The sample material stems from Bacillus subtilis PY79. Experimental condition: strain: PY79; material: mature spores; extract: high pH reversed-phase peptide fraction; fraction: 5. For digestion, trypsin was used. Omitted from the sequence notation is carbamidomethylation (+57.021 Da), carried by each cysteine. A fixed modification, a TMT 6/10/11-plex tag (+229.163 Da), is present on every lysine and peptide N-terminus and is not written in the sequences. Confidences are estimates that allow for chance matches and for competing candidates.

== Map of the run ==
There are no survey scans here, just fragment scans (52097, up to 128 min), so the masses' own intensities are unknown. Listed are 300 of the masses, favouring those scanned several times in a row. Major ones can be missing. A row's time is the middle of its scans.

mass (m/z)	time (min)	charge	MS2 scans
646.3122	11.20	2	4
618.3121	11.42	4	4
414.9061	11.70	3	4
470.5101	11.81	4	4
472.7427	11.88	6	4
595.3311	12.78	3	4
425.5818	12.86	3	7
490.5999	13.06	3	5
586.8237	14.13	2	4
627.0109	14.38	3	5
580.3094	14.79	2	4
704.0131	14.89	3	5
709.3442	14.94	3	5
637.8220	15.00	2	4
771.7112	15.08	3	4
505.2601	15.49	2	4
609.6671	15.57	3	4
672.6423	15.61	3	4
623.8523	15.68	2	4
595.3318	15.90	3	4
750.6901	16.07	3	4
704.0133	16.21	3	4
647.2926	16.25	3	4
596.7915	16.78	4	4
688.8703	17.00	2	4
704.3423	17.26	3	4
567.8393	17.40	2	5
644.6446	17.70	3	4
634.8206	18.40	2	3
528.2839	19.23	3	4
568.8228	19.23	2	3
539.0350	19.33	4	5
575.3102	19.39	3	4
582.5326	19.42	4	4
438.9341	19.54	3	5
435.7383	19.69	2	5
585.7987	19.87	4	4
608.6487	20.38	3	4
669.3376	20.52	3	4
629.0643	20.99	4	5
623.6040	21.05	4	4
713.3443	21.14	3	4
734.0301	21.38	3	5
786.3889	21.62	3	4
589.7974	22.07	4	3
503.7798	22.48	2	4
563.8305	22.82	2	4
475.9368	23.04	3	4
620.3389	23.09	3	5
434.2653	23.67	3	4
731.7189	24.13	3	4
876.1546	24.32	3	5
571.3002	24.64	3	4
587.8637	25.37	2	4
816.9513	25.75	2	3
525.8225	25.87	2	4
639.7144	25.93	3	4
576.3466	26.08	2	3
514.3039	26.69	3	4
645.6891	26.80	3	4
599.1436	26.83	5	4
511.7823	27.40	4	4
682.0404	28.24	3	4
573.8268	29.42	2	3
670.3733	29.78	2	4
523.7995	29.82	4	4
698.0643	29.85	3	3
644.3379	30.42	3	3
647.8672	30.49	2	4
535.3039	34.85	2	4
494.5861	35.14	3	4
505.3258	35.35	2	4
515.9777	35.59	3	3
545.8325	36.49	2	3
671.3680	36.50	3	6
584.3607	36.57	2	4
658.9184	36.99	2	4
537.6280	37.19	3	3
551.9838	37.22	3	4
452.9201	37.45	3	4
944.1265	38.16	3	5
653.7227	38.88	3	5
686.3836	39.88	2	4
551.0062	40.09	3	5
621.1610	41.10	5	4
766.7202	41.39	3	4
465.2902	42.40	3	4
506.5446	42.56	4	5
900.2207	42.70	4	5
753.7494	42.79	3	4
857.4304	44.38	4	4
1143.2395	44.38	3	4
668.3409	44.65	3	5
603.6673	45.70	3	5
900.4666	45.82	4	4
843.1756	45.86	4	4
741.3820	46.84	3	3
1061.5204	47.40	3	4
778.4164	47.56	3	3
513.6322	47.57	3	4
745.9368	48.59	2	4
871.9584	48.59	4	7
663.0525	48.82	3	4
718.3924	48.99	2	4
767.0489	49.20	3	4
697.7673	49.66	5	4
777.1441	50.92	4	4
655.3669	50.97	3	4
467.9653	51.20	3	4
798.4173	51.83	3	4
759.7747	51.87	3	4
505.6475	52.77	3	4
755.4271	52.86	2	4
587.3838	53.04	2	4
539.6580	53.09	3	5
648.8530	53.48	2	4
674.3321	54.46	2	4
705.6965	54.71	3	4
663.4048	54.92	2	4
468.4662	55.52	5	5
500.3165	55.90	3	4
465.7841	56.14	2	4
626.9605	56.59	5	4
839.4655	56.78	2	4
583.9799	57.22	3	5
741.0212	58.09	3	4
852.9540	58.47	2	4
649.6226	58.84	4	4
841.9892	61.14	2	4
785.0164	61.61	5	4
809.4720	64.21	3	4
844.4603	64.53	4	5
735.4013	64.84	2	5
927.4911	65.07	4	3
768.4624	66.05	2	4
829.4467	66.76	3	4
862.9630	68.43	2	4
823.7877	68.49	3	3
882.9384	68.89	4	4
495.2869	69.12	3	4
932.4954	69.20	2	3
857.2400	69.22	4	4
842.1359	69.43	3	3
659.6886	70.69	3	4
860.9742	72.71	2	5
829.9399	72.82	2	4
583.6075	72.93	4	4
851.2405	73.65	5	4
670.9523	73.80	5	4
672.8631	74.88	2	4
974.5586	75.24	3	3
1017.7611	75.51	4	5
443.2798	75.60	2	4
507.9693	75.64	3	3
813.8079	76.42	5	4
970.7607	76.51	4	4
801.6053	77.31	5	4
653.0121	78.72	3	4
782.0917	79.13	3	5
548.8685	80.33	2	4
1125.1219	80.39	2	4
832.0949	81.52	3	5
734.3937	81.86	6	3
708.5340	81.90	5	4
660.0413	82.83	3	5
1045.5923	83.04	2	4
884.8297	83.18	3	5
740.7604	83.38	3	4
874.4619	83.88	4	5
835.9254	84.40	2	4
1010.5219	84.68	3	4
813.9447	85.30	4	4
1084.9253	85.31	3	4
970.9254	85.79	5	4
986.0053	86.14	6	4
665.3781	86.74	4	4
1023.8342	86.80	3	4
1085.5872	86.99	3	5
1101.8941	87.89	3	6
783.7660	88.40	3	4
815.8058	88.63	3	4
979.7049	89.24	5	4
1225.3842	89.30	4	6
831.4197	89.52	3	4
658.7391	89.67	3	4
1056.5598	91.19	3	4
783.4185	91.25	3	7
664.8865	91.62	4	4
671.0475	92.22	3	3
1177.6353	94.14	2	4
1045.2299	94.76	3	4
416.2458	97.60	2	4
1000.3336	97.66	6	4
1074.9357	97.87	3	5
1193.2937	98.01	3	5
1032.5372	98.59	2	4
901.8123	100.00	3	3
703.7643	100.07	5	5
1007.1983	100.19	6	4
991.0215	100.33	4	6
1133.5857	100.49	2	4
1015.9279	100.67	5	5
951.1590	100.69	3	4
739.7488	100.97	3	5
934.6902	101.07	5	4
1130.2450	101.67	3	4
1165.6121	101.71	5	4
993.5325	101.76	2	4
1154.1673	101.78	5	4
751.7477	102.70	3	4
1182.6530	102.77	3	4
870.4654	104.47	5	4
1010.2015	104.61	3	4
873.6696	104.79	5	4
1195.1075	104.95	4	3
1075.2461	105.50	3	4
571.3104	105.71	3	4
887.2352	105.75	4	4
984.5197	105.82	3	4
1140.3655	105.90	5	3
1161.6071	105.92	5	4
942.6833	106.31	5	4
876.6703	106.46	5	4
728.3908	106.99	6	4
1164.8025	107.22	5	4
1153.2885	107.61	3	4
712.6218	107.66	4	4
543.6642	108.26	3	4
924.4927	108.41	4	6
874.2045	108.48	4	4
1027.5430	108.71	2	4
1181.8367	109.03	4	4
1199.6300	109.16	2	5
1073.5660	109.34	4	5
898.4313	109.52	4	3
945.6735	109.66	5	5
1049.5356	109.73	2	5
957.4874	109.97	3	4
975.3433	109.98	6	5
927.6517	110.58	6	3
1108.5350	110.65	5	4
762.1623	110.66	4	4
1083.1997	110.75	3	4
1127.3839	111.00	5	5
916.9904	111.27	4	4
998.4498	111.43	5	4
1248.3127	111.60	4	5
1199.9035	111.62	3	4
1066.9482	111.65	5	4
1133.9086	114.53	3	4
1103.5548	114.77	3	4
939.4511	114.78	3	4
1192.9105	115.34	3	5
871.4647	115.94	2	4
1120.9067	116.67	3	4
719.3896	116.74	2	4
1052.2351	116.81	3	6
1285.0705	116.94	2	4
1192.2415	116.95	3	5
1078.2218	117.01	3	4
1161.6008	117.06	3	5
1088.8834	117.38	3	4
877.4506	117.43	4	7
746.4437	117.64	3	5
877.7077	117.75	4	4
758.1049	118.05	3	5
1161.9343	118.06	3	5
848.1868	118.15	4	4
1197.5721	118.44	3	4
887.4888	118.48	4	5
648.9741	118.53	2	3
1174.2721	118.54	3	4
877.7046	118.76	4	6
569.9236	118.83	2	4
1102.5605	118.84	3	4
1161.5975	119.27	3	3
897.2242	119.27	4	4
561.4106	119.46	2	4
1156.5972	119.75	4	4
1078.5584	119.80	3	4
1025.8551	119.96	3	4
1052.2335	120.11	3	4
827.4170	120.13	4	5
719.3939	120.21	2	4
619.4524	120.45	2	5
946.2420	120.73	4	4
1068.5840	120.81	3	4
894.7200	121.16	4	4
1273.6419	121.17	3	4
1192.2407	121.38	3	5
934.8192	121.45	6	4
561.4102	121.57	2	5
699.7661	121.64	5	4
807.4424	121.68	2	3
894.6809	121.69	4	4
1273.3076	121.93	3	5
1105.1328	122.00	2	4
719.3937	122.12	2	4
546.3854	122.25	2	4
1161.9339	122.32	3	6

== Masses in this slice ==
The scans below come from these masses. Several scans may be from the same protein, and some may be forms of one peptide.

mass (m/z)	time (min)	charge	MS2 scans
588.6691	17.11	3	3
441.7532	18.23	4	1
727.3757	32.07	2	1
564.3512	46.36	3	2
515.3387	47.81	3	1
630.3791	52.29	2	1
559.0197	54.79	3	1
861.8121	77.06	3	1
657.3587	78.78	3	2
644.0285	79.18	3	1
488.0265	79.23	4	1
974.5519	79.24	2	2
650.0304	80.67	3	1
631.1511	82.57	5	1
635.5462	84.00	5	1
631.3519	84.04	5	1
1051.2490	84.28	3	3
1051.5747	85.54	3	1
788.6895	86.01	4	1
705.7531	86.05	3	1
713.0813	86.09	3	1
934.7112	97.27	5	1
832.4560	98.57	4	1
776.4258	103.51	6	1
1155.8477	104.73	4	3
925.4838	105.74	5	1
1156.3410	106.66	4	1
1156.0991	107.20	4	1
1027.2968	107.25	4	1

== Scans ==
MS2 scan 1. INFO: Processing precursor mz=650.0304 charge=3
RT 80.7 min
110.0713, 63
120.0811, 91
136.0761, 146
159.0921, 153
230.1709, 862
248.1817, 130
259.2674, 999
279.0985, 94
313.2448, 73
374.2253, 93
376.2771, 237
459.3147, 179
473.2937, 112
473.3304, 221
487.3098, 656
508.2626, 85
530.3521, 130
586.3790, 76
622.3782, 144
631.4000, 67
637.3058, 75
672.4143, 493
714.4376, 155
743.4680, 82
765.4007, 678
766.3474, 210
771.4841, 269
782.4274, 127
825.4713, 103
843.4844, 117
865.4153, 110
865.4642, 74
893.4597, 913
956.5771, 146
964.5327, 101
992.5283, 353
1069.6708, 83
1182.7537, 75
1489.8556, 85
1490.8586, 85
Plausible peptides: {"LTLDVWTDGSTGPK": "fairly high"}
Ion assignments:
mz,ion
159.0921,imm(W)
230.1709,whole tag
376.2771,y1+
473.3304,y2+
530.3521,y3+
631.4000,y4+
672.4143,b4+
771.4841,b5+

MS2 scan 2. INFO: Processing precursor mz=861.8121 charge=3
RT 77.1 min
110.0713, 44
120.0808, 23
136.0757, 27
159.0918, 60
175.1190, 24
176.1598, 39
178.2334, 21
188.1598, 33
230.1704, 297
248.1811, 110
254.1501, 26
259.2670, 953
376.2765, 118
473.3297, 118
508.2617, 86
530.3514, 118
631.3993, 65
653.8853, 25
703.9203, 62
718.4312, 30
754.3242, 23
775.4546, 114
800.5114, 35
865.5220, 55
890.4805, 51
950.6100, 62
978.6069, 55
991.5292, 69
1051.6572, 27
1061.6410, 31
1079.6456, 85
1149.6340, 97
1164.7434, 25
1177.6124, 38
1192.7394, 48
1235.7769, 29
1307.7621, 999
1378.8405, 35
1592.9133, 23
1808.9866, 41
Against scan 1, the neutral mass is about 635.35 Da heavier. Shared peaks include that scan's y1+, y2+, y3+ and y4+. Shifted by that mass: scan 1's b4+ to 1307.7621 (b7+ here).
Plausible peptides: {"YDKLTLDVWTDGSTGPK": "high"}
Ion assignments:
mz,ion
136.0757,imm(Y)
159.0918,imm(W)
230.1704,whole tag
376.2765,y1+
473.3297,y2+
508.2617,b2+
530.3514,y3+
631.3993,y4+
703.9203,b8++
718.4312,y5+
775.4546,y6+
865.5220,b3+
890.4805,y7+
950.6100,a4+
978.6069,b4+
991.5292,y8+
1051.6572,a5+
1061.6410,b5-H2O+
1079.6456,b5+
1164.7434,a6+
1177.6124,y9+
1192.7394,b6+
1307.7621,b7+
1592.9133,b9+
1808.9866,b11+

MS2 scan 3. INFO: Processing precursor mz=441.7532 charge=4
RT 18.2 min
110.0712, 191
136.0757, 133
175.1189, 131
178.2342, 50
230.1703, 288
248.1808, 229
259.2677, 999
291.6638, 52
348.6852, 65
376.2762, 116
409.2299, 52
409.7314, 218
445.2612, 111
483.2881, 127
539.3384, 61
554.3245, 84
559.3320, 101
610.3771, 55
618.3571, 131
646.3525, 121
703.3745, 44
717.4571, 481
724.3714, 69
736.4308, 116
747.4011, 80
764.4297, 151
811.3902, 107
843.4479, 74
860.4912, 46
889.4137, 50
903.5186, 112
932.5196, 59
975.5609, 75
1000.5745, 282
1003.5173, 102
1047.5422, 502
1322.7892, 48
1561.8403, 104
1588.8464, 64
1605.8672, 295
Plausible peptides: {"GRGYTPADANKR": "fairly high"}
Ion assignments:
mz,ion
136.0757,imm(Y)
175.1189,y1+
230.1703,whole tag
483.2881,b3-NH3+
646.3525,b4-NH3+
717.4571,y4+
736.4308,a5+
747.4011,b5-NH3+
764.4297,b5+
903.5186,y6+
932.5196,b7+
1000.5745,y7+
1047.5422,b8+

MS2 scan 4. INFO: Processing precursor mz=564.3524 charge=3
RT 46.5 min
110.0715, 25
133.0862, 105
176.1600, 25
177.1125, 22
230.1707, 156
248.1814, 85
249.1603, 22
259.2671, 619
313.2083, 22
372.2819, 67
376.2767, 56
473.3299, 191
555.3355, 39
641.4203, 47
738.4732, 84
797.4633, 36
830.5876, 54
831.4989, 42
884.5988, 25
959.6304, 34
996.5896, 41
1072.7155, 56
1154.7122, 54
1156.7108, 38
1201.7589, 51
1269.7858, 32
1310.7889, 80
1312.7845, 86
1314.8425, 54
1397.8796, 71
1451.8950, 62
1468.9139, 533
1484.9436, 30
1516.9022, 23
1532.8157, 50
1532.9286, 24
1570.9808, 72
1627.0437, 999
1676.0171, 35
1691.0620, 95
Plausible peptides: {"M[+15.9949]IEIEKPK": "fairly high"}
Ion assignments:
mz,ion
230.1707,whole tag
376.2767,y1+
473.3299,y2+
555.3355,b3-CH4SO+
797.4633,b5-CH4SO+
830.5876,y3+
959.6304,y4+
1072.7155,y5+
1201.7589,y6+
1314.8425,y7+

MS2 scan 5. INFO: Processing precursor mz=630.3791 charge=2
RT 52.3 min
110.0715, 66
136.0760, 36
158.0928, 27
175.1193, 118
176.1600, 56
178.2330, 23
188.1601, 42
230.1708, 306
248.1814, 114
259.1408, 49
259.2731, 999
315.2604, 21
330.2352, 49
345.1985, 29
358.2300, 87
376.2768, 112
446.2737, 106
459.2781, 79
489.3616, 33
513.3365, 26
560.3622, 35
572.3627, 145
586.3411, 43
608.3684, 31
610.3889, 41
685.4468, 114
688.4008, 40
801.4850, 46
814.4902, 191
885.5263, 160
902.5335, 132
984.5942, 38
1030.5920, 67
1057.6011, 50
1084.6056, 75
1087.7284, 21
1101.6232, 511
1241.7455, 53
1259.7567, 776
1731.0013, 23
Plausible peptides: {"QTIIEAVTR": "high"}
Ion assignments:
mz,ion
158.0928,y1-NH3+
175.1193,y1+
230.1708,whole tag
259.1408,y2-NH3+
330.2352,a1+
358.2300,b1+
446.2737,y4+
459.2781,b2+
572.3627,b3+
685.4468,b4+
688.4008,y6+
801.4850,y7+
814.4902,b5+
885.5263,b6+
902.5335,y8+
984.5942,b7+
1259.7567,p+

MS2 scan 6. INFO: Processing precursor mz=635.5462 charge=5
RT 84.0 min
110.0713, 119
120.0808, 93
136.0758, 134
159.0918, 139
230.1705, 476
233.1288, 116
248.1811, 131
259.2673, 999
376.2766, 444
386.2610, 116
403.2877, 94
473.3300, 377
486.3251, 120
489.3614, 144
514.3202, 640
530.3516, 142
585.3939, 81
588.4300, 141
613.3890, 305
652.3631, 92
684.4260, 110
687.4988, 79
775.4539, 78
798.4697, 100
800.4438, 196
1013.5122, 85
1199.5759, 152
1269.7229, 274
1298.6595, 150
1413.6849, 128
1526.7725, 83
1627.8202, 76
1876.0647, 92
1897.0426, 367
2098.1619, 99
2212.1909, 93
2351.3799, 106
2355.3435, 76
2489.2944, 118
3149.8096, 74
Relative to scan 2, this peptide measures about 590.28 Da heavier. The peaks in common include that scan's y1+, y2+, y3+ and y6+.
Plausible peptides: {"VGQVANYDKLTLDVWTDGSTGPK with a sodium ion in place of a proton (+21.982 Da) (unlocalised)": "fairly high"}
Ion assignments:
mz,ion
136.0758,imm(Y)
159.0918,imm(W)
230.1705,whole tag
376.2766,y1+
386.2610,b2+
473.3300,y2+
486.3251,a3+
514.3202,b3+
530.3516,y3+
585.3939,a4+
613.3890,b4+
684.4260,b5+
775.4539,y6+
798.4697,b6+
1013.5122,y8+
1298.6595,y10+
1413.6849,y11+
1526.7725,y12+
1627.8202,y13+
1876.0647,b13+
2098.1619,y15+

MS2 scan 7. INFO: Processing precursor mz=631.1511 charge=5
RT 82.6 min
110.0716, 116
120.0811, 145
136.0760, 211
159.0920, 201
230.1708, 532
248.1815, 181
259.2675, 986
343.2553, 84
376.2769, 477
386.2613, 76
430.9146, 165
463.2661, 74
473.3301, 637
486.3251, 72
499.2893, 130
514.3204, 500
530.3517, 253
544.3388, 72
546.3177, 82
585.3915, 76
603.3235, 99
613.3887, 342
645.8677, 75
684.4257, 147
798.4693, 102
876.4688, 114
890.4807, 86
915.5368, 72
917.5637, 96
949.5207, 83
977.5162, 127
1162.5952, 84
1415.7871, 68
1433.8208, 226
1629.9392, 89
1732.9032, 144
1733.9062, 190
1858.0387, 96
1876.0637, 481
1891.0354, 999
Relative to scan 6, this peptide measures about 21.98 Da lighter. Shared peaks include that scan's b3+, b4+, b5+, b6+, b13+, y1+, y2+ and y3+.
Plausible peptides: {"VGQVANYDKLTLDVWTDGSTGPK": "high"}
Ion assignments:
mz,ion
136.0760,imm(Y)
159.0920,imm(W)
230.1708,whole tag
376.2769,y1+
386.2613,b2+
473.3301,y2+
486.3251,a3+
514.3204,b3+
530.3517,y3+
585.3915,a4+
613.3887,b4+
684.4257,b5+
798.4693,b6+
890.4807,y7+
1433.8208,b9+
1629.9392,b11-H2O+
1858.0387,b13-H2O+
1876.0637,b13+

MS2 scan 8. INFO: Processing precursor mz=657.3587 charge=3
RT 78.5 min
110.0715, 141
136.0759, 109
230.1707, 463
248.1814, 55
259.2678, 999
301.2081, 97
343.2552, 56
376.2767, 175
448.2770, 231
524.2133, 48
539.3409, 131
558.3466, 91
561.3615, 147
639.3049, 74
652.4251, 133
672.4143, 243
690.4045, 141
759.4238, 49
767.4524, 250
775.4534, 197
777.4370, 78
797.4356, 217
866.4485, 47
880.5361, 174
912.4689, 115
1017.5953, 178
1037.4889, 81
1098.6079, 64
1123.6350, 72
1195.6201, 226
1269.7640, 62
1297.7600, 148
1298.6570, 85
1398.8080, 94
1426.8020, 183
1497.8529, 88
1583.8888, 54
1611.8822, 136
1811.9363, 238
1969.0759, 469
Plausible peptides: {"LTLDVWTDGSTGPK with a sodium ion in place of a proton (+21.982 Da) (unlocalised)": "low"}
Ion assignments:
mz,ion
230.1707,whole tag
343.2552,b1+
376.2767,y1+
672.4143,b4+
775.4534,y6+
912.4689,y7+
1195.6201,b8+
1298.6570,y10+

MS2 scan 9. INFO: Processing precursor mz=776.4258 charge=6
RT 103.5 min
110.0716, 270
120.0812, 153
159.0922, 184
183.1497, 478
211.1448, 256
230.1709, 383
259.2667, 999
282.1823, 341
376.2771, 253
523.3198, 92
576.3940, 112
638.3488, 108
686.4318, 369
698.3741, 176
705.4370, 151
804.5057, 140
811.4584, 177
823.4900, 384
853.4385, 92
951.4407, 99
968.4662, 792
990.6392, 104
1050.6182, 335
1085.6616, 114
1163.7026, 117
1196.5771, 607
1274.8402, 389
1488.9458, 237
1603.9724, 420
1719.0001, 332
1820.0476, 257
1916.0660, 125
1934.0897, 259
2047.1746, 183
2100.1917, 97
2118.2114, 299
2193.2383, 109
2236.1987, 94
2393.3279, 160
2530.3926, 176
Plausible peptides: {"ILTEHLNIFVGLTDEAQHAEIMVEKEEDQKEK": "fairly high"}
Ion assignments:
mz,ion
110.0716,imm(H)
120.0812,imm(F)
230.1709,whole tag
376.2771,y1+
686.4318,b4+
823.4900,b5+
990.6392,y4+
1050.6182,b7+
1163.7026,b8+
2193.2383,y12+
2393.3279,y14+
2530.3926,y15+

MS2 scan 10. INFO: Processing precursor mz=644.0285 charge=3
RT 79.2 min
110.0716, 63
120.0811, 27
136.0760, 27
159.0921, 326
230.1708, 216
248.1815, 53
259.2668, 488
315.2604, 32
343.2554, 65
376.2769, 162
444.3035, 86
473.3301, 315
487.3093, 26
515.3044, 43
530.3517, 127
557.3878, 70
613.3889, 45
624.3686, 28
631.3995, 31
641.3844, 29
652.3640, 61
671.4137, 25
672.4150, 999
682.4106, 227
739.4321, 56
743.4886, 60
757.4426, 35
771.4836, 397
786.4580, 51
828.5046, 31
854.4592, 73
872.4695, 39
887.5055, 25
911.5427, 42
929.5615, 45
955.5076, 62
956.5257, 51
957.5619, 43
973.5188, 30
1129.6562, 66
Relative to scan 1, the neutral mass is about 18.01 Da lighter. The peaks in common include that scan's b4+, b5+, y1+, y2+, y3+ and y4+.
Plausible peptides: {"LTLDVWTDGS[-18.0106]TGPK": "low", "LTLDVWTDGST[-18.0106]GPK": "very low"}
The doubt is over which residue is modified.
Ion assignments (best match):
mz,ion
159.0921,imm(W)
230.1708,whole tag
315.2604,a1+
343.2554,b1+
376.2769,y1+
444.3035,b2+
473.3301,y2+
530.3517,y3+
557.3878,b3+
613.3889,y4-H2O+
631.3995,y4+
672.4150,b4+
682.4106,y5-H2O+
739.4321,y6-H2O+
743.4886,a5+
757.4426,y6+
771.4836,b5+
854.4592,y7-H2O+
872.4695,y7+
955.5076,y8-H2O+
957.5619,b6+
973.5188,y8+

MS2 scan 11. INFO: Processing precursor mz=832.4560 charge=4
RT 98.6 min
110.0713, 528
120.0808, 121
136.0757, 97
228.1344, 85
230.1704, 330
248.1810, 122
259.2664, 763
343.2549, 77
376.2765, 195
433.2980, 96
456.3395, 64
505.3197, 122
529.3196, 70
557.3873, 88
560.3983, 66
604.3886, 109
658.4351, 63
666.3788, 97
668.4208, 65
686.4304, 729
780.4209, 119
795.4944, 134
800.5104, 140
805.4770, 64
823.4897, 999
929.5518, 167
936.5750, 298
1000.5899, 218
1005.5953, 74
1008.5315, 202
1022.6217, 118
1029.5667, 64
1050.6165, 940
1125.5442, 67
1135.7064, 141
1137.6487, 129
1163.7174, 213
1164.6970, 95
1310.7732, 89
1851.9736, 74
Plausible peptides: {"ILTEHLNIFVGLTDEAQHAEIM[+15.9949]VEK picked at isotope +2": "fairly high"}
Ion assignments:
mz,ion
110.0713,imm(H)
120.0808,imm(F)
228.1344,LN internal
230.1704,whole tag
343.2549,b1+
376.2765,y1+
456.3395,b2+
505.3197,y2+
557.3873,b3+
604.3886,y3+
658.4351,a4+
668.4208,b4-H2O+
686.4304,b4+
795.4944,a5+
800.5104,y5-CH4SO+
805.4770,b5-H2O+
823.4897,b5+
929.5518,y6-CH4SO+
936.5750,b6+
1000.5899,y7-CH4SO+
1022.6217,a7+
1050.6165,b7+
1137.6487,y8-CH4SO+
1310.7732,b9+
1851.9736,y15-CH4SO+

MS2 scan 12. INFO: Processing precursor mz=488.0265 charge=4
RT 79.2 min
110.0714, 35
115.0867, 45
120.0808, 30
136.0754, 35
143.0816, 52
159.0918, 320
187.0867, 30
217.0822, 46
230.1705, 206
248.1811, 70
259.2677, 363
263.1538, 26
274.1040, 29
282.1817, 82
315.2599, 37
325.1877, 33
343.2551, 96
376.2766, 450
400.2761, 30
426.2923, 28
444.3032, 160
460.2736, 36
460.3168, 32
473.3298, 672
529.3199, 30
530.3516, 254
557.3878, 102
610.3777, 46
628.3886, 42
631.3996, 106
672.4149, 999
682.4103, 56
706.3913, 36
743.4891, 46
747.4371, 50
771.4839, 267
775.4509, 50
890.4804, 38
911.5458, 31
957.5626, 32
Plausible peptides: {"LTLDVWTDGSTGPK picked at isotope +1": "high"}
Ion assignments:
mz,ion
159.0918,imm(W)
217.0822,TD internal
230.1705,whole tag
274.1040,TDG internal
315.2599,a1+
343.2551,b1+
376.2766,y1+
426.2923,b2-H2O+
444.3032,b2+
473.3298,y2+
530.3516,y3+
557.3878,b3+
631.3996,y4+
672.4149,b4+
743.4891,a5+
771.4839,b5+
775.4509,y6+
890.4804,y7+
957.5626,b6+

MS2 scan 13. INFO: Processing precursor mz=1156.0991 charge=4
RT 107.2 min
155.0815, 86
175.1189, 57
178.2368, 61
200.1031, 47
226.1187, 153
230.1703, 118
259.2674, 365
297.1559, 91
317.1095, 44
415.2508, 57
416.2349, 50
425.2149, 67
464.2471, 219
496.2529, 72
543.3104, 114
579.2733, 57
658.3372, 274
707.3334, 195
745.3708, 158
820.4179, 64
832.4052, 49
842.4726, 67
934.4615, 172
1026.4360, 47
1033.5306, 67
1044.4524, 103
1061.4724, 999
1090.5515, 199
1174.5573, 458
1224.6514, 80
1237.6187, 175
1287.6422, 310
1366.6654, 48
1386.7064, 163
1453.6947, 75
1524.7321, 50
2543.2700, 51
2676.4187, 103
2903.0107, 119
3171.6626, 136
Plausible peptides: {"ANQN[+0.9840]SSNDLLVPGAAQAIDQM[+15.9949]KLEIASEFGVNLGADTTSR": "medium", "ANQN[+0.9840]SSNDLLVP[+15.9949]GAAQAIDQMKLEIASEFGVNLGADTTSR": "very low"}
The doubt is over which residue is modified.
Ion assignments (best match):
mz,ion
155.0815,PG internal
175.1189,y1+
200.1031,AQ internal
226.1187,PGA internal
230.1703,whole tag
297.1559,PGAA internal
317.1095,SND internal
415.2508,b2+
425.2149,PGAAQ internal
464.2471,y4+
496.2529,PGAAQA internal
543.3104,b3+
579.2733,y5+
658.3372,b4+
707.3334,y7+
745.3708,b5+
820.4179,y8+
832.4052,b6+
934.4615,y9+
1033.5306,y10+
1044.4524,b8-NH3+
1061.4724,b8+
1090.5515,y11+
1174.5573,b9+
1237.6187,y12+
1287.6422,b10+
1366.6654,y13+
1386.7064,b11+
1453.6947,y14+
1524.7321,y15+
2676.4187,y23-CH4SO+
3171.6626,y29-CH4SO+

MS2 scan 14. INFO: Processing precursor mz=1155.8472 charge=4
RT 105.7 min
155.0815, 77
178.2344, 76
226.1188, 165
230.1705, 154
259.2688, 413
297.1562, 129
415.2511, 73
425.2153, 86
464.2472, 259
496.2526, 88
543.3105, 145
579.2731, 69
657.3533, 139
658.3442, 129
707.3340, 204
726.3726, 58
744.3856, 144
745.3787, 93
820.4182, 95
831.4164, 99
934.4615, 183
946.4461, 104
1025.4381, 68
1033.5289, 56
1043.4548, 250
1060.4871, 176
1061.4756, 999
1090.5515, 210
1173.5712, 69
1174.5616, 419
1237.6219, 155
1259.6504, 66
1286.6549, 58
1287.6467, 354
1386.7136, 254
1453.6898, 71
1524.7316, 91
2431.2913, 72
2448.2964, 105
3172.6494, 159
Plausible peptides: {"ANQNSSNDLLVPGAAQAIDQM[+15.9949]KLEIASEFGVNLGADTTSR": "fairly high"}
Ion assignments:
mz,ion
226.1188,PGA internal
230.1705,whole tag
297.1562,PGAA internal
415.2511,b2+
425.2153,PGAAQ internal
464.2472,y4+
496.2526,PGAAQA internal
543.3105,b3+
579.2731,y5+
657.3533,b4+
707.3340,y7+
726.3726,b5-H2O+
744.3856,b5+
820.4182,y8+
831.4164,b6+
934.4615,y9+
1033.5289,y10+
1043.4548,b8-NH3+
1060.4871,b8+
1090.5515,y11+
1173.5712,b9+
1237.6219,y12+
1286.6549,b10+
1453.6898,y14+
1524.7316,y15+
2448.2964,y21-CH4SO+

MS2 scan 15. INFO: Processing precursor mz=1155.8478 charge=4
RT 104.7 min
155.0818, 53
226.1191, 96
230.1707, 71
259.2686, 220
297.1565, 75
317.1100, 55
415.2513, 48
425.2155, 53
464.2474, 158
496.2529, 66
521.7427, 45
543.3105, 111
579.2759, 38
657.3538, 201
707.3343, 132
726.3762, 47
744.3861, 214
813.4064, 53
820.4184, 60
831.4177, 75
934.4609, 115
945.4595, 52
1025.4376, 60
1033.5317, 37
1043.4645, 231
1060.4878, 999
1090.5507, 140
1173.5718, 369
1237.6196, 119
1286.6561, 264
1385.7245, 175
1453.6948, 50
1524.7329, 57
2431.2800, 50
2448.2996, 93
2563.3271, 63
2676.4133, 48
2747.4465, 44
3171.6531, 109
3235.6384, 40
The same precursor as scan 14. The peaks in common include that scan's y7+, y8+, y9+, y10+, y11+, y12+, y14+ and y15+.
Plausible peptides: {"ANQNSSNDLLVPGAAQAIDQM[+15.9949]KLEIASEFGVNLGADTTSR": "high"}
Ion assignments:
mz,ion
155.0818,PG internal
226.1191,PGA internal
230.1707,whole tag
297.1565,PGAA internal
317.1100,SND internal
415.2513,b2+
425.2155,PGAAQ internal
464.2474,y4+
496.2529,PGAAQA internal
543.3105,b3+
579.2759,y5+
657.3538,b4+
707.3343,y7+
726.3762,b5-H2O+
744.3861,b5+
813.4064,b6-H2O+
820.4184,y8+
831.4177,b6+
934.4609,y9+
945.4595,b7+
1033.5317,y10+
1043.4645,b8-NH3+
1060.4878,b8+
1090.5507,y11+
1173.5718,b9+
1237.6196,y12+
1286.6561,b10+
1385.7245,b11+
1453.6948,y14+
1524.7329,y15+
2448.2996,y21-CH4SO+
2563.3271,y22-CH4SO+
2676.4133,y23-CH4SO+
2747.4465,y24-CH4SO+
3171.6531,y29-CH4SO+
3235.6384,y29+

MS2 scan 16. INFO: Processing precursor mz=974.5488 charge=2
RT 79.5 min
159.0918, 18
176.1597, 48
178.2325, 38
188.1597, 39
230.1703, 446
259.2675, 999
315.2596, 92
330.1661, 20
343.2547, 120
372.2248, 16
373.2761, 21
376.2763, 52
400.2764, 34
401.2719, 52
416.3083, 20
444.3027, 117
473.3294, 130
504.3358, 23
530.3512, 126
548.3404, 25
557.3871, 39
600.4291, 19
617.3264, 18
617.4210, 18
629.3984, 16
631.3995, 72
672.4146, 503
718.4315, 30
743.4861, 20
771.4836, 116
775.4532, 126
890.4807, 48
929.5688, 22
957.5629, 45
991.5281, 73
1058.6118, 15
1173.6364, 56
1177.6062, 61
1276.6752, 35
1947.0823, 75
The same neutral mass as scan 1, at another charge. Recurring here: scan 1's b4+, b5+, y1+, y2+, y3+ and y4+.
Plausible peptides: {"LTLDVWTDGSTGPK": "fairly high"}
Ion assignments:
mz,ion
159.0918,imm(W)
230.1703,whole tag
315.2596,a1+
330.1661,TLD internal
343.2547,b1+
376.2763,y1+
416.3083,a2+
444.3027,b2+
473.3294,y2+
530.3512,y3+
557.3871,b3+
631.3995,y4+
672.4146,b4+
718.4315,y5+
743.4861,a5+
771.4836,b5+
775.4532,y6+
890.4807,y7+
929.5688,a6+
957.5629,b6+
991.5281,y8+
1058.6118,b7+
1173.6364,b8+
1177.6062,y9+
1276.6752,y10+

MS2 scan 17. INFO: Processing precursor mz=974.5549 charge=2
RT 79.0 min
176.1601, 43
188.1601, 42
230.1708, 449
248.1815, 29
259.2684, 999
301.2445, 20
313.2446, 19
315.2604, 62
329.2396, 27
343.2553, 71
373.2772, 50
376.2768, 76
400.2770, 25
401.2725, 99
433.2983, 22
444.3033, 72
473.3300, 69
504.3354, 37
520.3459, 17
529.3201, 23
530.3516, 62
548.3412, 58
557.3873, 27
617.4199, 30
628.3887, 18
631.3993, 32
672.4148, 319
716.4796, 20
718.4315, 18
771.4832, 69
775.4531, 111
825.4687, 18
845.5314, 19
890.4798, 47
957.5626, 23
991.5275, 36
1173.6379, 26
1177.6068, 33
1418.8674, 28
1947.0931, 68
Same precursor as scan 16. Shared peaks include that scan's y2+, y3+, y4+, y5+, y6+, y7+, y8+ and y9+.
Plausible peptides: {"LTLDVWTDGSTGPK": "fairly high"}
Ion assignments:
mz,ion
230.1708,whole tag
315.2604,a1+
343.2553,b1+
376.2768,y1+
444.3033,b2+
473.3300,y2+
530.3516,y3+
557.3873,b3+
631.3993,y4+
672.4148,b4+
718.4315,y5+
771.4832,b5+
775.4531,y6+
890.4798,y7+
957.5626,b6+
991.5275,y8+
1173.6379,b8+
1177.6068,y9+

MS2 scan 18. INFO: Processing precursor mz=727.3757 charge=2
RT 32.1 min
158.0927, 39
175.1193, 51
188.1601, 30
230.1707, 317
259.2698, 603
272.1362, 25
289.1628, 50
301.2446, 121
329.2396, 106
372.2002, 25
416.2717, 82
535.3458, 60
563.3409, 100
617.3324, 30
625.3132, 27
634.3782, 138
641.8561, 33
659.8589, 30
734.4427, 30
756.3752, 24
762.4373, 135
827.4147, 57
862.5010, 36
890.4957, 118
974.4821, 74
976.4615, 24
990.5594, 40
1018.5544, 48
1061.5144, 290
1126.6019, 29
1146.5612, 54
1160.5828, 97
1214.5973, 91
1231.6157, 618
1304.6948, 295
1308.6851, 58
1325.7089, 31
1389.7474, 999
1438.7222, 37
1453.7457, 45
Plausible peptides: {"VSFAQQQM[+15.9949]GGR": "high"}
Ion assignments:
mz,ion
158.0927,y1-NH3+
175.1193,y1+
230.1707,whole tag
272.1362,y3-NH3+
289.1628,y3+
301.2446,a1+
329.2396,b1+
372.2002,y4-CH4SO+
416.2717,b2+
535.3458,a3+
563.3409,b3+
634.3782,b4+
734.4427,a5+
756.3752,y7-CH4SO+
762.4373,b5+
827.4147,y8-CH4SO+
862.5010,a6+
890.4957,b6+
974.4821,y9-CH4SO+
990.5594,a7+
1018.5544,b7+
1061.5144,y10-CH4SO+
1453.7457,p+

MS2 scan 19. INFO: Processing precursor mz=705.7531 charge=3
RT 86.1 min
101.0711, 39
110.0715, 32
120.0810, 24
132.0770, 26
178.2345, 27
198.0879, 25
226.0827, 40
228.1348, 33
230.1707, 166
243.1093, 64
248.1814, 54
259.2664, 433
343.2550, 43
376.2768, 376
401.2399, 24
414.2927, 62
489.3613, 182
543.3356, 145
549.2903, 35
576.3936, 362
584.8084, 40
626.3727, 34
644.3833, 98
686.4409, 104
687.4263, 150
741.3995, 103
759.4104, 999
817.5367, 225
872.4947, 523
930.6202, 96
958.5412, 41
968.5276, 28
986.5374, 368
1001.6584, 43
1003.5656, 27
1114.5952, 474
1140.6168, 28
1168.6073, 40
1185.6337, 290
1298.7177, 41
Plausible peptides: {"LAETDLNQALIQSIK": "high"}
Ion assignments:
mz,ion
101.0711,imm(Q)
228.1348,LN internal
230.1707,whole tag
243.1093,NQ internal
343.2550,b1+
376.2768,y1+
414.2927,b2+
489.3613,y2+
543.3356,b3+
576.3936,y3+
626.3727,b4-H2O+
644.3833,b4+
686.4409,y4-H2O+
687.4263,y4-NH3+
741.3995,b5-H2O+
759.4104,b5+
817.5367,y5+
872.4947,b6+
930.6202,y6+
958.5412,a7+
968.5276,b7-H2O+
986.5374,b7+
1001.6584,y7+
1114.5952,b8+
1168.6073,b9-NH3+
1185.6337,b9+
1298.7177,b10+

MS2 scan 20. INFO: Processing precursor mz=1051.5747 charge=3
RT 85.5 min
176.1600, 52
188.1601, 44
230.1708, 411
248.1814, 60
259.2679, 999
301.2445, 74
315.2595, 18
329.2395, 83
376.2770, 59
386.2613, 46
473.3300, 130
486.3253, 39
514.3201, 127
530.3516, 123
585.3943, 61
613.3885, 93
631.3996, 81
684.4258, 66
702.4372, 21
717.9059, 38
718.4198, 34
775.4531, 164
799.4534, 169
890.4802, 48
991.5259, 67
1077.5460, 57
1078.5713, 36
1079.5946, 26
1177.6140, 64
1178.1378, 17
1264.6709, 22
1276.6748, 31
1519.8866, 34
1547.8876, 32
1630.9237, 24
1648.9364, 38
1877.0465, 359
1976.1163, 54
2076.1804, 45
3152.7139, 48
Compared with scan 7, this peptide measures about 0.98 Da heavier. Recurring here: scan 7's b2+, b3+, b4+, b5+, y1+, y2+, y3+ and y7+. Shifted by that mass: that scan's b6+ to 799.4534, b13+ to 1877.0465.
Plausible peptides: {"VGQVAN[+0.9840]YDKLTLDVWTDGSTGPK": "high"}
Ion assignments:
mz,ion
230.1708,whole tag
301.2445,a1+
329.2395,b1+
376.2770,y1+
386.2613,b2+
473.3300,y2+
486.3253,a3+
514.3201,b3+
530.3516,y3+
585.3943,a4+
613.3885,b4+
631.3996,y4+
684.4258,b5+
717.9059,b9++
775.4531,y6+
799.4534,b6+
890.4802,y7+
991.5259,y8+
1077.5460,b8+
1177.6140,y9+
1276.6748,y10+
1519.8866,a10+
1547.8876,b10+
1630.9237,b11-H2O+
1648.9364,b11+
1877.0465,b13+
1976.1163,b14+
2076.1804,y15+
3152.7139,p+

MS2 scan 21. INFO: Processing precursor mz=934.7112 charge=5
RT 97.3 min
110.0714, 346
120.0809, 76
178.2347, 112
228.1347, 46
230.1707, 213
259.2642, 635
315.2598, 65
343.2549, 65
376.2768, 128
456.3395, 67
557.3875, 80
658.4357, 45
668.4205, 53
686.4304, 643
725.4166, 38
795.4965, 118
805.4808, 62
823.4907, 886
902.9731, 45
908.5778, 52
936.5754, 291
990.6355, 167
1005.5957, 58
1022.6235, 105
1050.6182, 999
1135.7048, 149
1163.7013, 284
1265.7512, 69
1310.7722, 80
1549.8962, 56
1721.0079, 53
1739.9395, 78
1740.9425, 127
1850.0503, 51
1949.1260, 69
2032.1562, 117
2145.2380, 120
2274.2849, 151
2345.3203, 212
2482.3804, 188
Against scan 9, the neutral mass is about 16.01 Da heavier. Shared peaks include that scan's b4+, b5+, b7+, b8+, y1+ and y4+.
Plausible peptides: {"ILTEHLNIFVGLTDEAQHAEIM[+15.9949]VEKEEDQKEK": "fairly high"}
Ion assignments:
mz,ion
110.0714,imm(H)
120.0809,imm(F)
228.1347,LN internal
230.1707,whole tag
315.2598,a1+
343.2549,b1+
376.2768,y1+
456.3395,b2+
557.3875,b3+
658.4357,a4+
668.4205,b4-H2O+
686.4304,b4+
725.4166,b11-NH3++
795.4965,a5+
805.4808,b5-H2O+
823.4907,b5+
908.5778,a6+
936.5754,b6+
990.6355,y4+
1022.6235,a7+
1050.6182,b7+
1135.7048,a8+
1163.7013,b8+
1310.7722,b9+
1721.0079,y8+
1850.0503,y9+
1949.1260,y10+
2032.1562,y11-CH4SO+
2145.2380,y12-CH4SO+
2274.2849,y13-CH4SO+
2345.3203,y14-CH4SO+
2482.3804,y15-CH4SO+

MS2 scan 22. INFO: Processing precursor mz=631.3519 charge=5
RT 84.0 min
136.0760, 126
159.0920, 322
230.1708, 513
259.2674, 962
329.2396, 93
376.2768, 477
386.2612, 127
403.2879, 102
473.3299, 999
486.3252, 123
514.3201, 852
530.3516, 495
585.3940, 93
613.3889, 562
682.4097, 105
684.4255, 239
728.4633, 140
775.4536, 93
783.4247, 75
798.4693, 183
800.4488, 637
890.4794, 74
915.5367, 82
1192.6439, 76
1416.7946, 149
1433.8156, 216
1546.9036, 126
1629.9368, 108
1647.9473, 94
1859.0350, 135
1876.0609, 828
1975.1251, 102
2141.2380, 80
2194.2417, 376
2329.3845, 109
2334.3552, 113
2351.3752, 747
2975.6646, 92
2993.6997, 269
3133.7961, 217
Plausible peptides: {"VGQVANYDKLTLDVWTDGSTGPK picked at isotope +1": "high"}
Ion assignments:
mz,ion
136.0760,imm(Y)
159.0920,imm(W)
230.1708,whole tag
329.2396,b1+
376.2768,y1+
386.2612,b2+
473.3299,y2+
486.3252,a3+
514.3201,b3+
530.3516,y3+
585.3940,a4+
613.3889,b4+
684.4255,b5+
775.4536,y6+
798.4693,b6+
890.4794,y7+
1416.7946,b9-NH3+
1433.8156,b9+
1546.9036,b10+
1629.9368,b11-H2O+
1647.9473,b11+
1859.0350,b13-NH3+
1876.0609,b13+
1975.1251,b14+

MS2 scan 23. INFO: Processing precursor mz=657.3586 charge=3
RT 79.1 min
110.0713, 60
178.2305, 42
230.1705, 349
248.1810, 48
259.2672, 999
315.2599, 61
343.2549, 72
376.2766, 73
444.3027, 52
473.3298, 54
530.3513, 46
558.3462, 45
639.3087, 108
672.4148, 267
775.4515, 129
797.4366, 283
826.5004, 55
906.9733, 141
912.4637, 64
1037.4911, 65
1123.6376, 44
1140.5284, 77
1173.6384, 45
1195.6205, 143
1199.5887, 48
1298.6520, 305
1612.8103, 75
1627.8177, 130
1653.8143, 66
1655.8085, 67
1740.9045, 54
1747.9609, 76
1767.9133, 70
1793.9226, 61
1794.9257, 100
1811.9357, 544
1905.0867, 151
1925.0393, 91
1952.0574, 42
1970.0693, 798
Against scan 17, this peptide measures about 21.96 Da heavier. The peaks in common include that scan's b1+, b2+, b4+, y1+, y2+, y3+ and y6+. Shifted by that mass: scan 17's b8+ to 1195.6205, y9+ to 1199.5887.
Plausible peptides: {"LTLDVWTDGSTGPK, carrying a sodium ion in place of a proton (+21.982 Da) at an undetermined site": "fairly high"}
Ion assignments:
mz,ion
230.1705,whole tag
315.2599,a1+
343.2549,b1+
376.2766,y1+
444.3027,b2+
473.3298,y2+
530.3513,y3+
672.4148,b4+
775.4515,y6+
912.4637,y7+
1195.6205,b8+
1199.5887,y9+
1298.6520,y10+
1627.8177,y13+
1970.0693,p+

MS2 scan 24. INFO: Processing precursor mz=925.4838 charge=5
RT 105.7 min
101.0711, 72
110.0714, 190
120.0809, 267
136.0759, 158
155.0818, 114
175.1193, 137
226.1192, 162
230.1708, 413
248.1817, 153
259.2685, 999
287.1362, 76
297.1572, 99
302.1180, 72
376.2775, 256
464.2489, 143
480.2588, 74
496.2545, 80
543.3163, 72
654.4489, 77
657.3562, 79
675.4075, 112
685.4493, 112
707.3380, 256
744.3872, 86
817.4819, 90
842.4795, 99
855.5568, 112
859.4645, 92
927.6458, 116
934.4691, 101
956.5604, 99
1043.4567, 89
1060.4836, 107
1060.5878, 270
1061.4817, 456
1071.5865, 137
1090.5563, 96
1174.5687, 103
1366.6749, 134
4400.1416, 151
Plausible peptides: {"ANQNSSN[+0.9840]DLLVPGAAQAIDQM[+15.9949]KLEIASEFGVNLGADTTSR picked at isotope +2": "medium", "ANQNSSNDLLVPGAAQAIDQM[+15.9949]KLEIASEFGVNLGADTTSR picked at isotope +3": "very low"}
A deamidated peptide is hard to tell from a heavier isotope of the unmodified one.
Ion assignments (best match):
mz,ion
101.0711,imm(Q)
120.0809,imm(F)
175.1193,y1+
226.1192,PGA internal
230.1708,whole tag
297.1572,PGAA internal
464.2489,y4+
496.2545,PGAAQA internal
543.3163,b3+
657.3562,b4+
707.3380,y7+
744.3872,b5+
934.4691,y9+
1043.4567,b8-H2O+
1061.4817,b8+
1090.5563,y11+
1174.5687,b9+
1366.6749,y13+

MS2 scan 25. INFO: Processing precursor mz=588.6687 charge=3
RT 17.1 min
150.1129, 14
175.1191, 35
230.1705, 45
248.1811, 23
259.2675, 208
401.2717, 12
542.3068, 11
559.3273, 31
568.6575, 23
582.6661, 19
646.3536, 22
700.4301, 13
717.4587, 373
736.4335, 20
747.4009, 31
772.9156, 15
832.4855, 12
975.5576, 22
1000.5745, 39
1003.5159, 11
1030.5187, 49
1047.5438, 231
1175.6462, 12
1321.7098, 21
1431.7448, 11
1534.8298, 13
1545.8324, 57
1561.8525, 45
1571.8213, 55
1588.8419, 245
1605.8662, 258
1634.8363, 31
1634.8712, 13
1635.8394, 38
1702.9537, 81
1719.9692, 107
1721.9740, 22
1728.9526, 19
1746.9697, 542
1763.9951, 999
Same neutral mass as scan 3, in a different charge state. Recurring here: scan 3's b8+, y1+, y4+ and y7+.
Plausible peptides: {"GRGYTPADANKR": "fairly high"}
Ion assignments:
mz,ion
175.1191,y1+
230.1705,whole tag
542.3068,y8-H2O++
582.6661,p-H2O+++
646.3536,b4-NH3+
700.4301,y4-NH3+
717.4587,y4+
747.4009,b5-NH3+
832.4855,y5+
1000.5745,y7+
1030.5187,b8-NH3+
1047.5438,b8+
1321.7098,y10+
1763.9951,p+

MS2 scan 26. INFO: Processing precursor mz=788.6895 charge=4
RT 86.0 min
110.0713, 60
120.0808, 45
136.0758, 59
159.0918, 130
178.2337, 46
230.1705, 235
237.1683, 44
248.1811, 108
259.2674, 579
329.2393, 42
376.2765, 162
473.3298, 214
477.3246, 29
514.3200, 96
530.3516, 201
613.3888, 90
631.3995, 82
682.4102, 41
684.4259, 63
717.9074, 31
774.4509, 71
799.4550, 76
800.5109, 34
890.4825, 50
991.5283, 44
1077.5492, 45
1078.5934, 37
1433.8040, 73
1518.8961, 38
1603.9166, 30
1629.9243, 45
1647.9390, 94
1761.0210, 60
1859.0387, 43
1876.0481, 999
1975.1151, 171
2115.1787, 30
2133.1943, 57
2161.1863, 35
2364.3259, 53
The same neutral mass as scan 7, in a different charge state, but 3 min later. Recurring here: scan 7's b3+, b4+, b5+, b13+, y1+, y2+, y3+ and y7+.
Plausible peptides: {"VGQVANYDKLTLDVWTDGSTGPK": "high"}
Ion assignments:
mz,ion
136.0758,imm(Y)
159.0918,imm(W)
230.1705,whole tag
237.1683,y2++
329.2393,b1+
376.2765,y1+
473.3298,y2+
514.3200,b3+
530.3516,y3+
613.3888,b4+
631.3995,y4+
684.4259,b5+
890.4825,y7+
991.5283,y8+
1647.9390,b11+
1761.0210,b12+
1859.0387,b13-NH3+
1876.0481,b13+
1975.1151,b14+

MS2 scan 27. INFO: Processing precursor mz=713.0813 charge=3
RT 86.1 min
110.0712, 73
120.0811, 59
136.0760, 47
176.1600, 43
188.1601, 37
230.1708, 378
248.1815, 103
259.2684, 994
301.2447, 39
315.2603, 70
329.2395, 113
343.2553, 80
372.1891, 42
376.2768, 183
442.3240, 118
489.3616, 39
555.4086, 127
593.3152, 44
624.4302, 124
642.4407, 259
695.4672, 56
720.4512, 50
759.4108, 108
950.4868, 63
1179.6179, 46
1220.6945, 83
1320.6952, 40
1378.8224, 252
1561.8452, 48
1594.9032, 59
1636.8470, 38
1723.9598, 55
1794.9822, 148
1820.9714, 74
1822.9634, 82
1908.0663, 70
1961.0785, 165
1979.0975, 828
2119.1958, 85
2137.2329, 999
Plausible peptides: unidentified

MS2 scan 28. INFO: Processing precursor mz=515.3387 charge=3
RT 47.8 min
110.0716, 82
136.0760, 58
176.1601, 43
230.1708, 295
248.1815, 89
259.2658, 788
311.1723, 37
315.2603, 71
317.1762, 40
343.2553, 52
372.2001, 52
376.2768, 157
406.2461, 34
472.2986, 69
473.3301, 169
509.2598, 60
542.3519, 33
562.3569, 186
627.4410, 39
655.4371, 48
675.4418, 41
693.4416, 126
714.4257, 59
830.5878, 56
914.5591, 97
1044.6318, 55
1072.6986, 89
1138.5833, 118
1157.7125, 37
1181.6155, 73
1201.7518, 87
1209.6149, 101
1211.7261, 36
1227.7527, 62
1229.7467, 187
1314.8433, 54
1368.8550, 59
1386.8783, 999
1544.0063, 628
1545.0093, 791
Compared with scan 4, this peptide measures about 147.04 Da lighter. Recurring here: scan 4's y1+, y2+, y3+ and y6+.
Plausible peptides: {"IEIEKPK": "fairly high"}
Ion assignments:
mz,ion
230.1708,whole tag
315.2603,a1+
343.2553,b1+
376.2768,y1+
472.2986,b2+
473.3301,y2+
714.4257,b4+
830.5878,y3+
1201.7518,y6+
1544.0063,p+
1545.0093,p+ M+1

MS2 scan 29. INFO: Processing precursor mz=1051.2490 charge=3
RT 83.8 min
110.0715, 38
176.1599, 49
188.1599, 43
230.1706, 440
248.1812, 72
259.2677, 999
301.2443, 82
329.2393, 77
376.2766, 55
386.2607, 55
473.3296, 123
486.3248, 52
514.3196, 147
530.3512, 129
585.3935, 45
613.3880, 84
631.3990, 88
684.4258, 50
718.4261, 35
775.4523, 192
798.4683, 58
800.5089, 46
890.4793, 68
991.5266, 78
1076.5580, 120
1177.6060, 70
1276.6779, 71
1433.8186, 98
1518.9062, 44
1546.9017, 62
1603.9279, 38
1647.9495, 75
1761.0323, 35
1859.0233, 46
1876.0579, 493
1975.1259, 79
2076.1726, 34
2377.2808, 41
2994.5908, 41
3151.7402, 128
The same neutral mass as scan 26, in a different charge state, but 2 min earlier. Recurring here: that scan's b13+, b14+, y1+, y2+, y3+, y4+, y7+ and y8+.
Plausible peptides: {"VGQVANYDKLTLDVWTDGSTGPK": "high"}
Ion assignments:
mz,ion
230.1706,whole tag
301.2443,a1+
329.2393,b1+
376.2766,y1+
386.2607,b2+
473.3296,y2+
486.3248,a3+
514.3196,b3+
530.3512,y3+
585.3935,a4+
613.3880,b4+
631.3990,y4+
684.4258,b5+
718.4261,y5+
775.4523,y6+
798.4683,b6+
890.4793,y7+
991.5266,y8+
1076.5580,b8+
1177.6060,y9+
1276.6779,y10+
1433.8186,b9+
1518.9062,a10+
1546.9017,b10+
1647.9495,b11+
1761.0323,b12+
1859.0233,b13-NH3+
1876.0579,b13+
1975.1259,b14+
2076.1726,y15+
2377.2808,b17+
3151.7402,p+

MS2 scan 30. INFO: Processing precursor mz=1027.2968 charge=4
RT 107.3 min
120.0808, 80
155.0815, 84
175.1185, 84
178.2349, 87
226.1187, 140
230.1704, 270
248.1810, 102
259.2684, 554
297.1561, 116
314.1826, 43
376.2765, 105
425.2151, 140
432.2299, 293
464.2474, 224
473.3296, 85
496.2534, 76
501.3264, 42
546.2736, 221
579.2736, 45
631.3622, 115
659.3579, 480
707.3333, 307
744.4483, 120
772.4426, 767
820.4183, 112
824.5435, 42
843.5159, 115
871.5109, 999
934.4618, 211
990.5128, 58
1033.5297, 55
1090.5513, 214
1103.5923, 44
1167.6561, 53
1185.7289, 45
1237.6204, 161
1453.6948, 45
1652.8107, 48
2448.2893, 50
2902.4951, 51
Compared with scan 14, this peptide measures about 514.20 Da lighter. Recurring here: scan 14's y5+, y7+, y8+, y9+, y10+, y11+, y12+ and y14+. Shifted by that mass: scan 14's b8+ to 546.2736 (b3+ here), b9+ to 659.3579 (b4+ here), b10+ to 772.4426 (b5+ here).
Plausible peptides: {"SNDLLVPGAAQAIDQM[+15.9949]KLEIASEFGVNLGADTTSR": "fairly high"}
Ion assignments:
mz,ion
120.0808,imm(F)
155.0815,PG internal
175.1185,y1+
226.1187,PGA internal
230.1704,whole tag
297.1561,PGAA internal
425.2151,PGAAQ internal
464.2474,y4+
496.2534,PGAAQA internal
546.2736,b3+
579.2736,y5+
631.3622,a4+
659.3579,b4+
707.3333,y7+
744.4483,a5+
772.4426,b5+
820.4183,y8+
843.5159,a6+
871.5109,b6+
934.4618,y9+
1033.5297,y10+
1090.5513,y11+
1167.6561,b10+
1237.6204,y12+
1453.6948,y14+
2448.2893,y21-CH4SO+

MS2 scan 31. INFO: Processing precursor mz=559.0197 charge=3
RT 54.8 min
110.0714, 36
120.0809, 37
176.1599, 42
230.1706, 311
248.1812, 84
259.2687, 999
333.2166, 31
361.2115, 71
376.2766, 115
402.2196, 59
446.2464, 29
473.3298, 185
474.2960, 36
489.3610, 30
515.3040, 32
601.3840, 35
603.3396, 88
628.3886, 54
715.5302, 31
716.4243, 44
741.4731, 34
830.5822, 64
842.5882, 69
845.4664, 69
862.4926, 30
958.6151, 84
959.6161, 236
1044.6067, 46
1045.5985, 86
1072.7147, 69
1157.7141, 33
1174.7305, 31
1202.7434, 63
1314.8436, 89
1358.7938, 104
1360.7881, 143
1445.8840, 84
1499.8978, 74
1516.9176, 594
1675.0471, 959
Relative to scan 4, this peptide measures about 16.00 Da lighter. Recurring here: scan 4's y1+, y2+, y3+, y5+ and y7+.
Plausible peptides: {"MIEIEKPK": "high"}
Ion assignments:
mz,ion
230.1706,whole tag
333.2166,a1+
361.2115,b1+
376.2766,y1+
473.3298,y2+
474.2960,b2+
601.3840,y6++
603.3396,b3+
716.4243,b4+
830.5822,y3+
845.4664,b5+
1072.7147,y5+
1314.8436,y7+
1675.0471,p+

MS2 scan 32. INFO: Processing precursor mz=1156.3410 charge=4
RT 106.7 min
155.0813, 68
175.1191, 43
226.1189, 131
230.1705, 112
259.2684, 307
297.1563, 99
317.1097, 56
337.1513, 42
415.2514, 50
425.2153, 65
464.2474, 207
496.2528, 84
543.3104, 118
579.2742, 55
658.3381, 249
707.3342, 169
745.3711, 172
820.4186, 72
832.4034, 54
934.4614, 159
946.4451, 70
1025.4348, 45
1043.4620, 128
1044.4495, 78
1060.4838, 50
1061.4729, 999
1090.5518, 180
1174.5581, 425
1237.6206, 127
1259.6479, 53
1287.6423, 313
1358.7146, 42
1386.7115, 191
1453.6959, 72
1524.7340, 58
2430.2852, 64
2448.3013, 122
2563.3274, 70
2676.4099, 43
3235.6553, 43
Plausible peptides: {"ANQN[+0.9840]SSNDLLVPGAAQAIDQM[+15.9949]KLEIASEFGVNLGADTTSR picked at isotope +1": "fairly high"}
Ion assignments:
mz,ion
155.0813,PG internal
175.1191,y1+
226.1189,PGA internal
230.1705,whole tag
297.1563,PGAA internal
317.1097,SND internal
415.2514,b2+
425.2153,PGAAQ internal
464.2474,y4+
496.2528,PGAAQA internal
543.3104,b3+
579.2742,y5+
658.3381,b4+
707.3342,y7+
745.3711,b5+
820.4186,y8+
832.4034,b6+
934.4614,y9+
946.4451,b7+
1043.4620,b8-H2O+
1044.4495,b8-NH3+
1061.4729,b8+
1090.5518,y11+
1174.5581,b9+
1237.6206,y12+
1259.6479,a10+
1287.6423,b10+
1358.7146,a11+
1386.7115,b11+
1453.6959,y14+
1524.7340,y15+
2448.3013,y21-CH4SO+
2563.3274,y22-CH4SO+
2676.4099,y23-CH4SO+
3235.6553,y29+

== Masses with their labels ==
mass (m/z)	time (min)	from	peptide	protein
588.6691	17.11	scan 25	GRGYTPADANKR	rpoA
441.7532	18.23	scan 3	GRGYTPADANKR	rpoA
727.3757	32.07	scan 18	VSFAQQQM[+15.9949]GGR	sspB
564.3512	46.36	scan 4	M[+15.9949]IEIEKPK	rpoA
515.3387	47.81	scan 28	IEIEKPK	rpoA
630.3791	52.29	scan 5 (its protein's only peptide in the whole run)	QTIIEAVTR	spoIIIAG (rests on one peptide)
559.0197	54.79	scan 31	MIEIEKPK	rpoA
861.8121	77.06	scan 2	YDKLTLDVWTDGSTGPK	rpoA
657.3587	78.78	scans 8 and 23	LTLDVWTDGSTGPK plus a sodium ion in place of a proton (+21.982 Da), site not determined	rpoA
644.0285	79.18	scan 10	LTLDVWTDGS[-18.0106]TGPK (site uncertain)	rpoA
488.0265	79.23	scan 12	LTLDVWTDGSTGPK picked at isotope +1	rpoA
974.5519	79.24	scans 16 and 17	LTLDVWTDGSTGPK	rpoA
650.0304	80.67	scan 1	LTLDVWTDGSTGPK	rpoA
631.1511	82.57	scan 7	VGQVANYDKLTLDVWTDGSTGPK	rpoA
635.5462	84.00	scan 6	VGQVANYDKLTLDVWTDGSTGPK + a sodium ion in place of a proton (+21.982 Da) (site open)	rpoA
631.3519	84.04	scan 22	VGQVANYDKLTLDVWTDGSTGPK picked at isotope +1	rpoA
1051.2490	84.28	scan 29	VGQVANYDKLTLDVWTDGSTGPK	rpoA
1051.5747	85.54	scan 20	VGQVAN[+0.9840]YDKLTLDVWTDGSTGPK	rpoA
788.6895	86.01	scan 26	VGQVANYDKLTLDVWTDGSTGPK	rpoA
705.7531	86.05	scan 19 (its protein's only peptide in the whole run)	LAETDLNQALIQSIK	yqeK (rests on one peptide)
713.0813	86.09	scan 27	unassigned	-
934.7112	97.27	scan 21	ILTEHLNIFVGLTDEAQHAEIM[+15.9949]VEKEEDQKEK	rpoA
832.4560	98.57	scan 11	ILTEHLNIFVGLTDEAQHAEIM[+15.9949]VEK picked at isotope +2	rpoA
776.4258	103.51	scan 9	ILTEHLNIFVGLTDEAQHAEIMVEKEEDQKEK	rpoA
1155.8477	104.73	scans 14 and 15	ANQNSSNDLLVPGAAQAIDQM[+15.9949]KLEIASEFGVNLGADTTSR	sspB
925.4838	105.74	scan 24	ANQNSSN[+0.9840]DLLVPGAAQAIDQM[+15.9949]KLEIASEFGVNLGADTTSR picked at isotope +2 (uncertain)	sspB
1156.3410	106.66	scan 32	ANQN[+0.9840]SSNDLLVPGAAQAIDQM[+15.9949]KLEIASEFGVNLGADTTSR picked at isotope +1	sspB
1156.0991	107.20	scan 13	ANQN[+0.9840]SSNDLLVPGAAQAIDQM[+15.9949]KLEIASEFGVNLGADTTSR (site uncertain)	sspB
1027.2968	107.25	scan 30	SNDLLVPGAAQAIDQM[+15.9949]KLEIASEFGVNLGADTTSR	sspB

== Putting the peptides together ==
- Scans 1, 2, 3, 4, 6, 7, 9, 10, 11, 12, 16, 17, 20, 21, 22, 23, 25, 26, 28, 29 and 31: 8 peptides of DNA-directed RNA polymerase subunit alpha (rpoA, P20429). These scans cover residues 1-8, 145-156, 185-207 and 216-247 of its 314 residues. Scan 8 may belong here too.
- Scans 13, 14, 15, 18, 24, 30 and 32: 3 peptides of Small, acid-soluble spore protein B (sspB, P04832). These scans cover residues 2-41 and 55-65 of its 67 residues.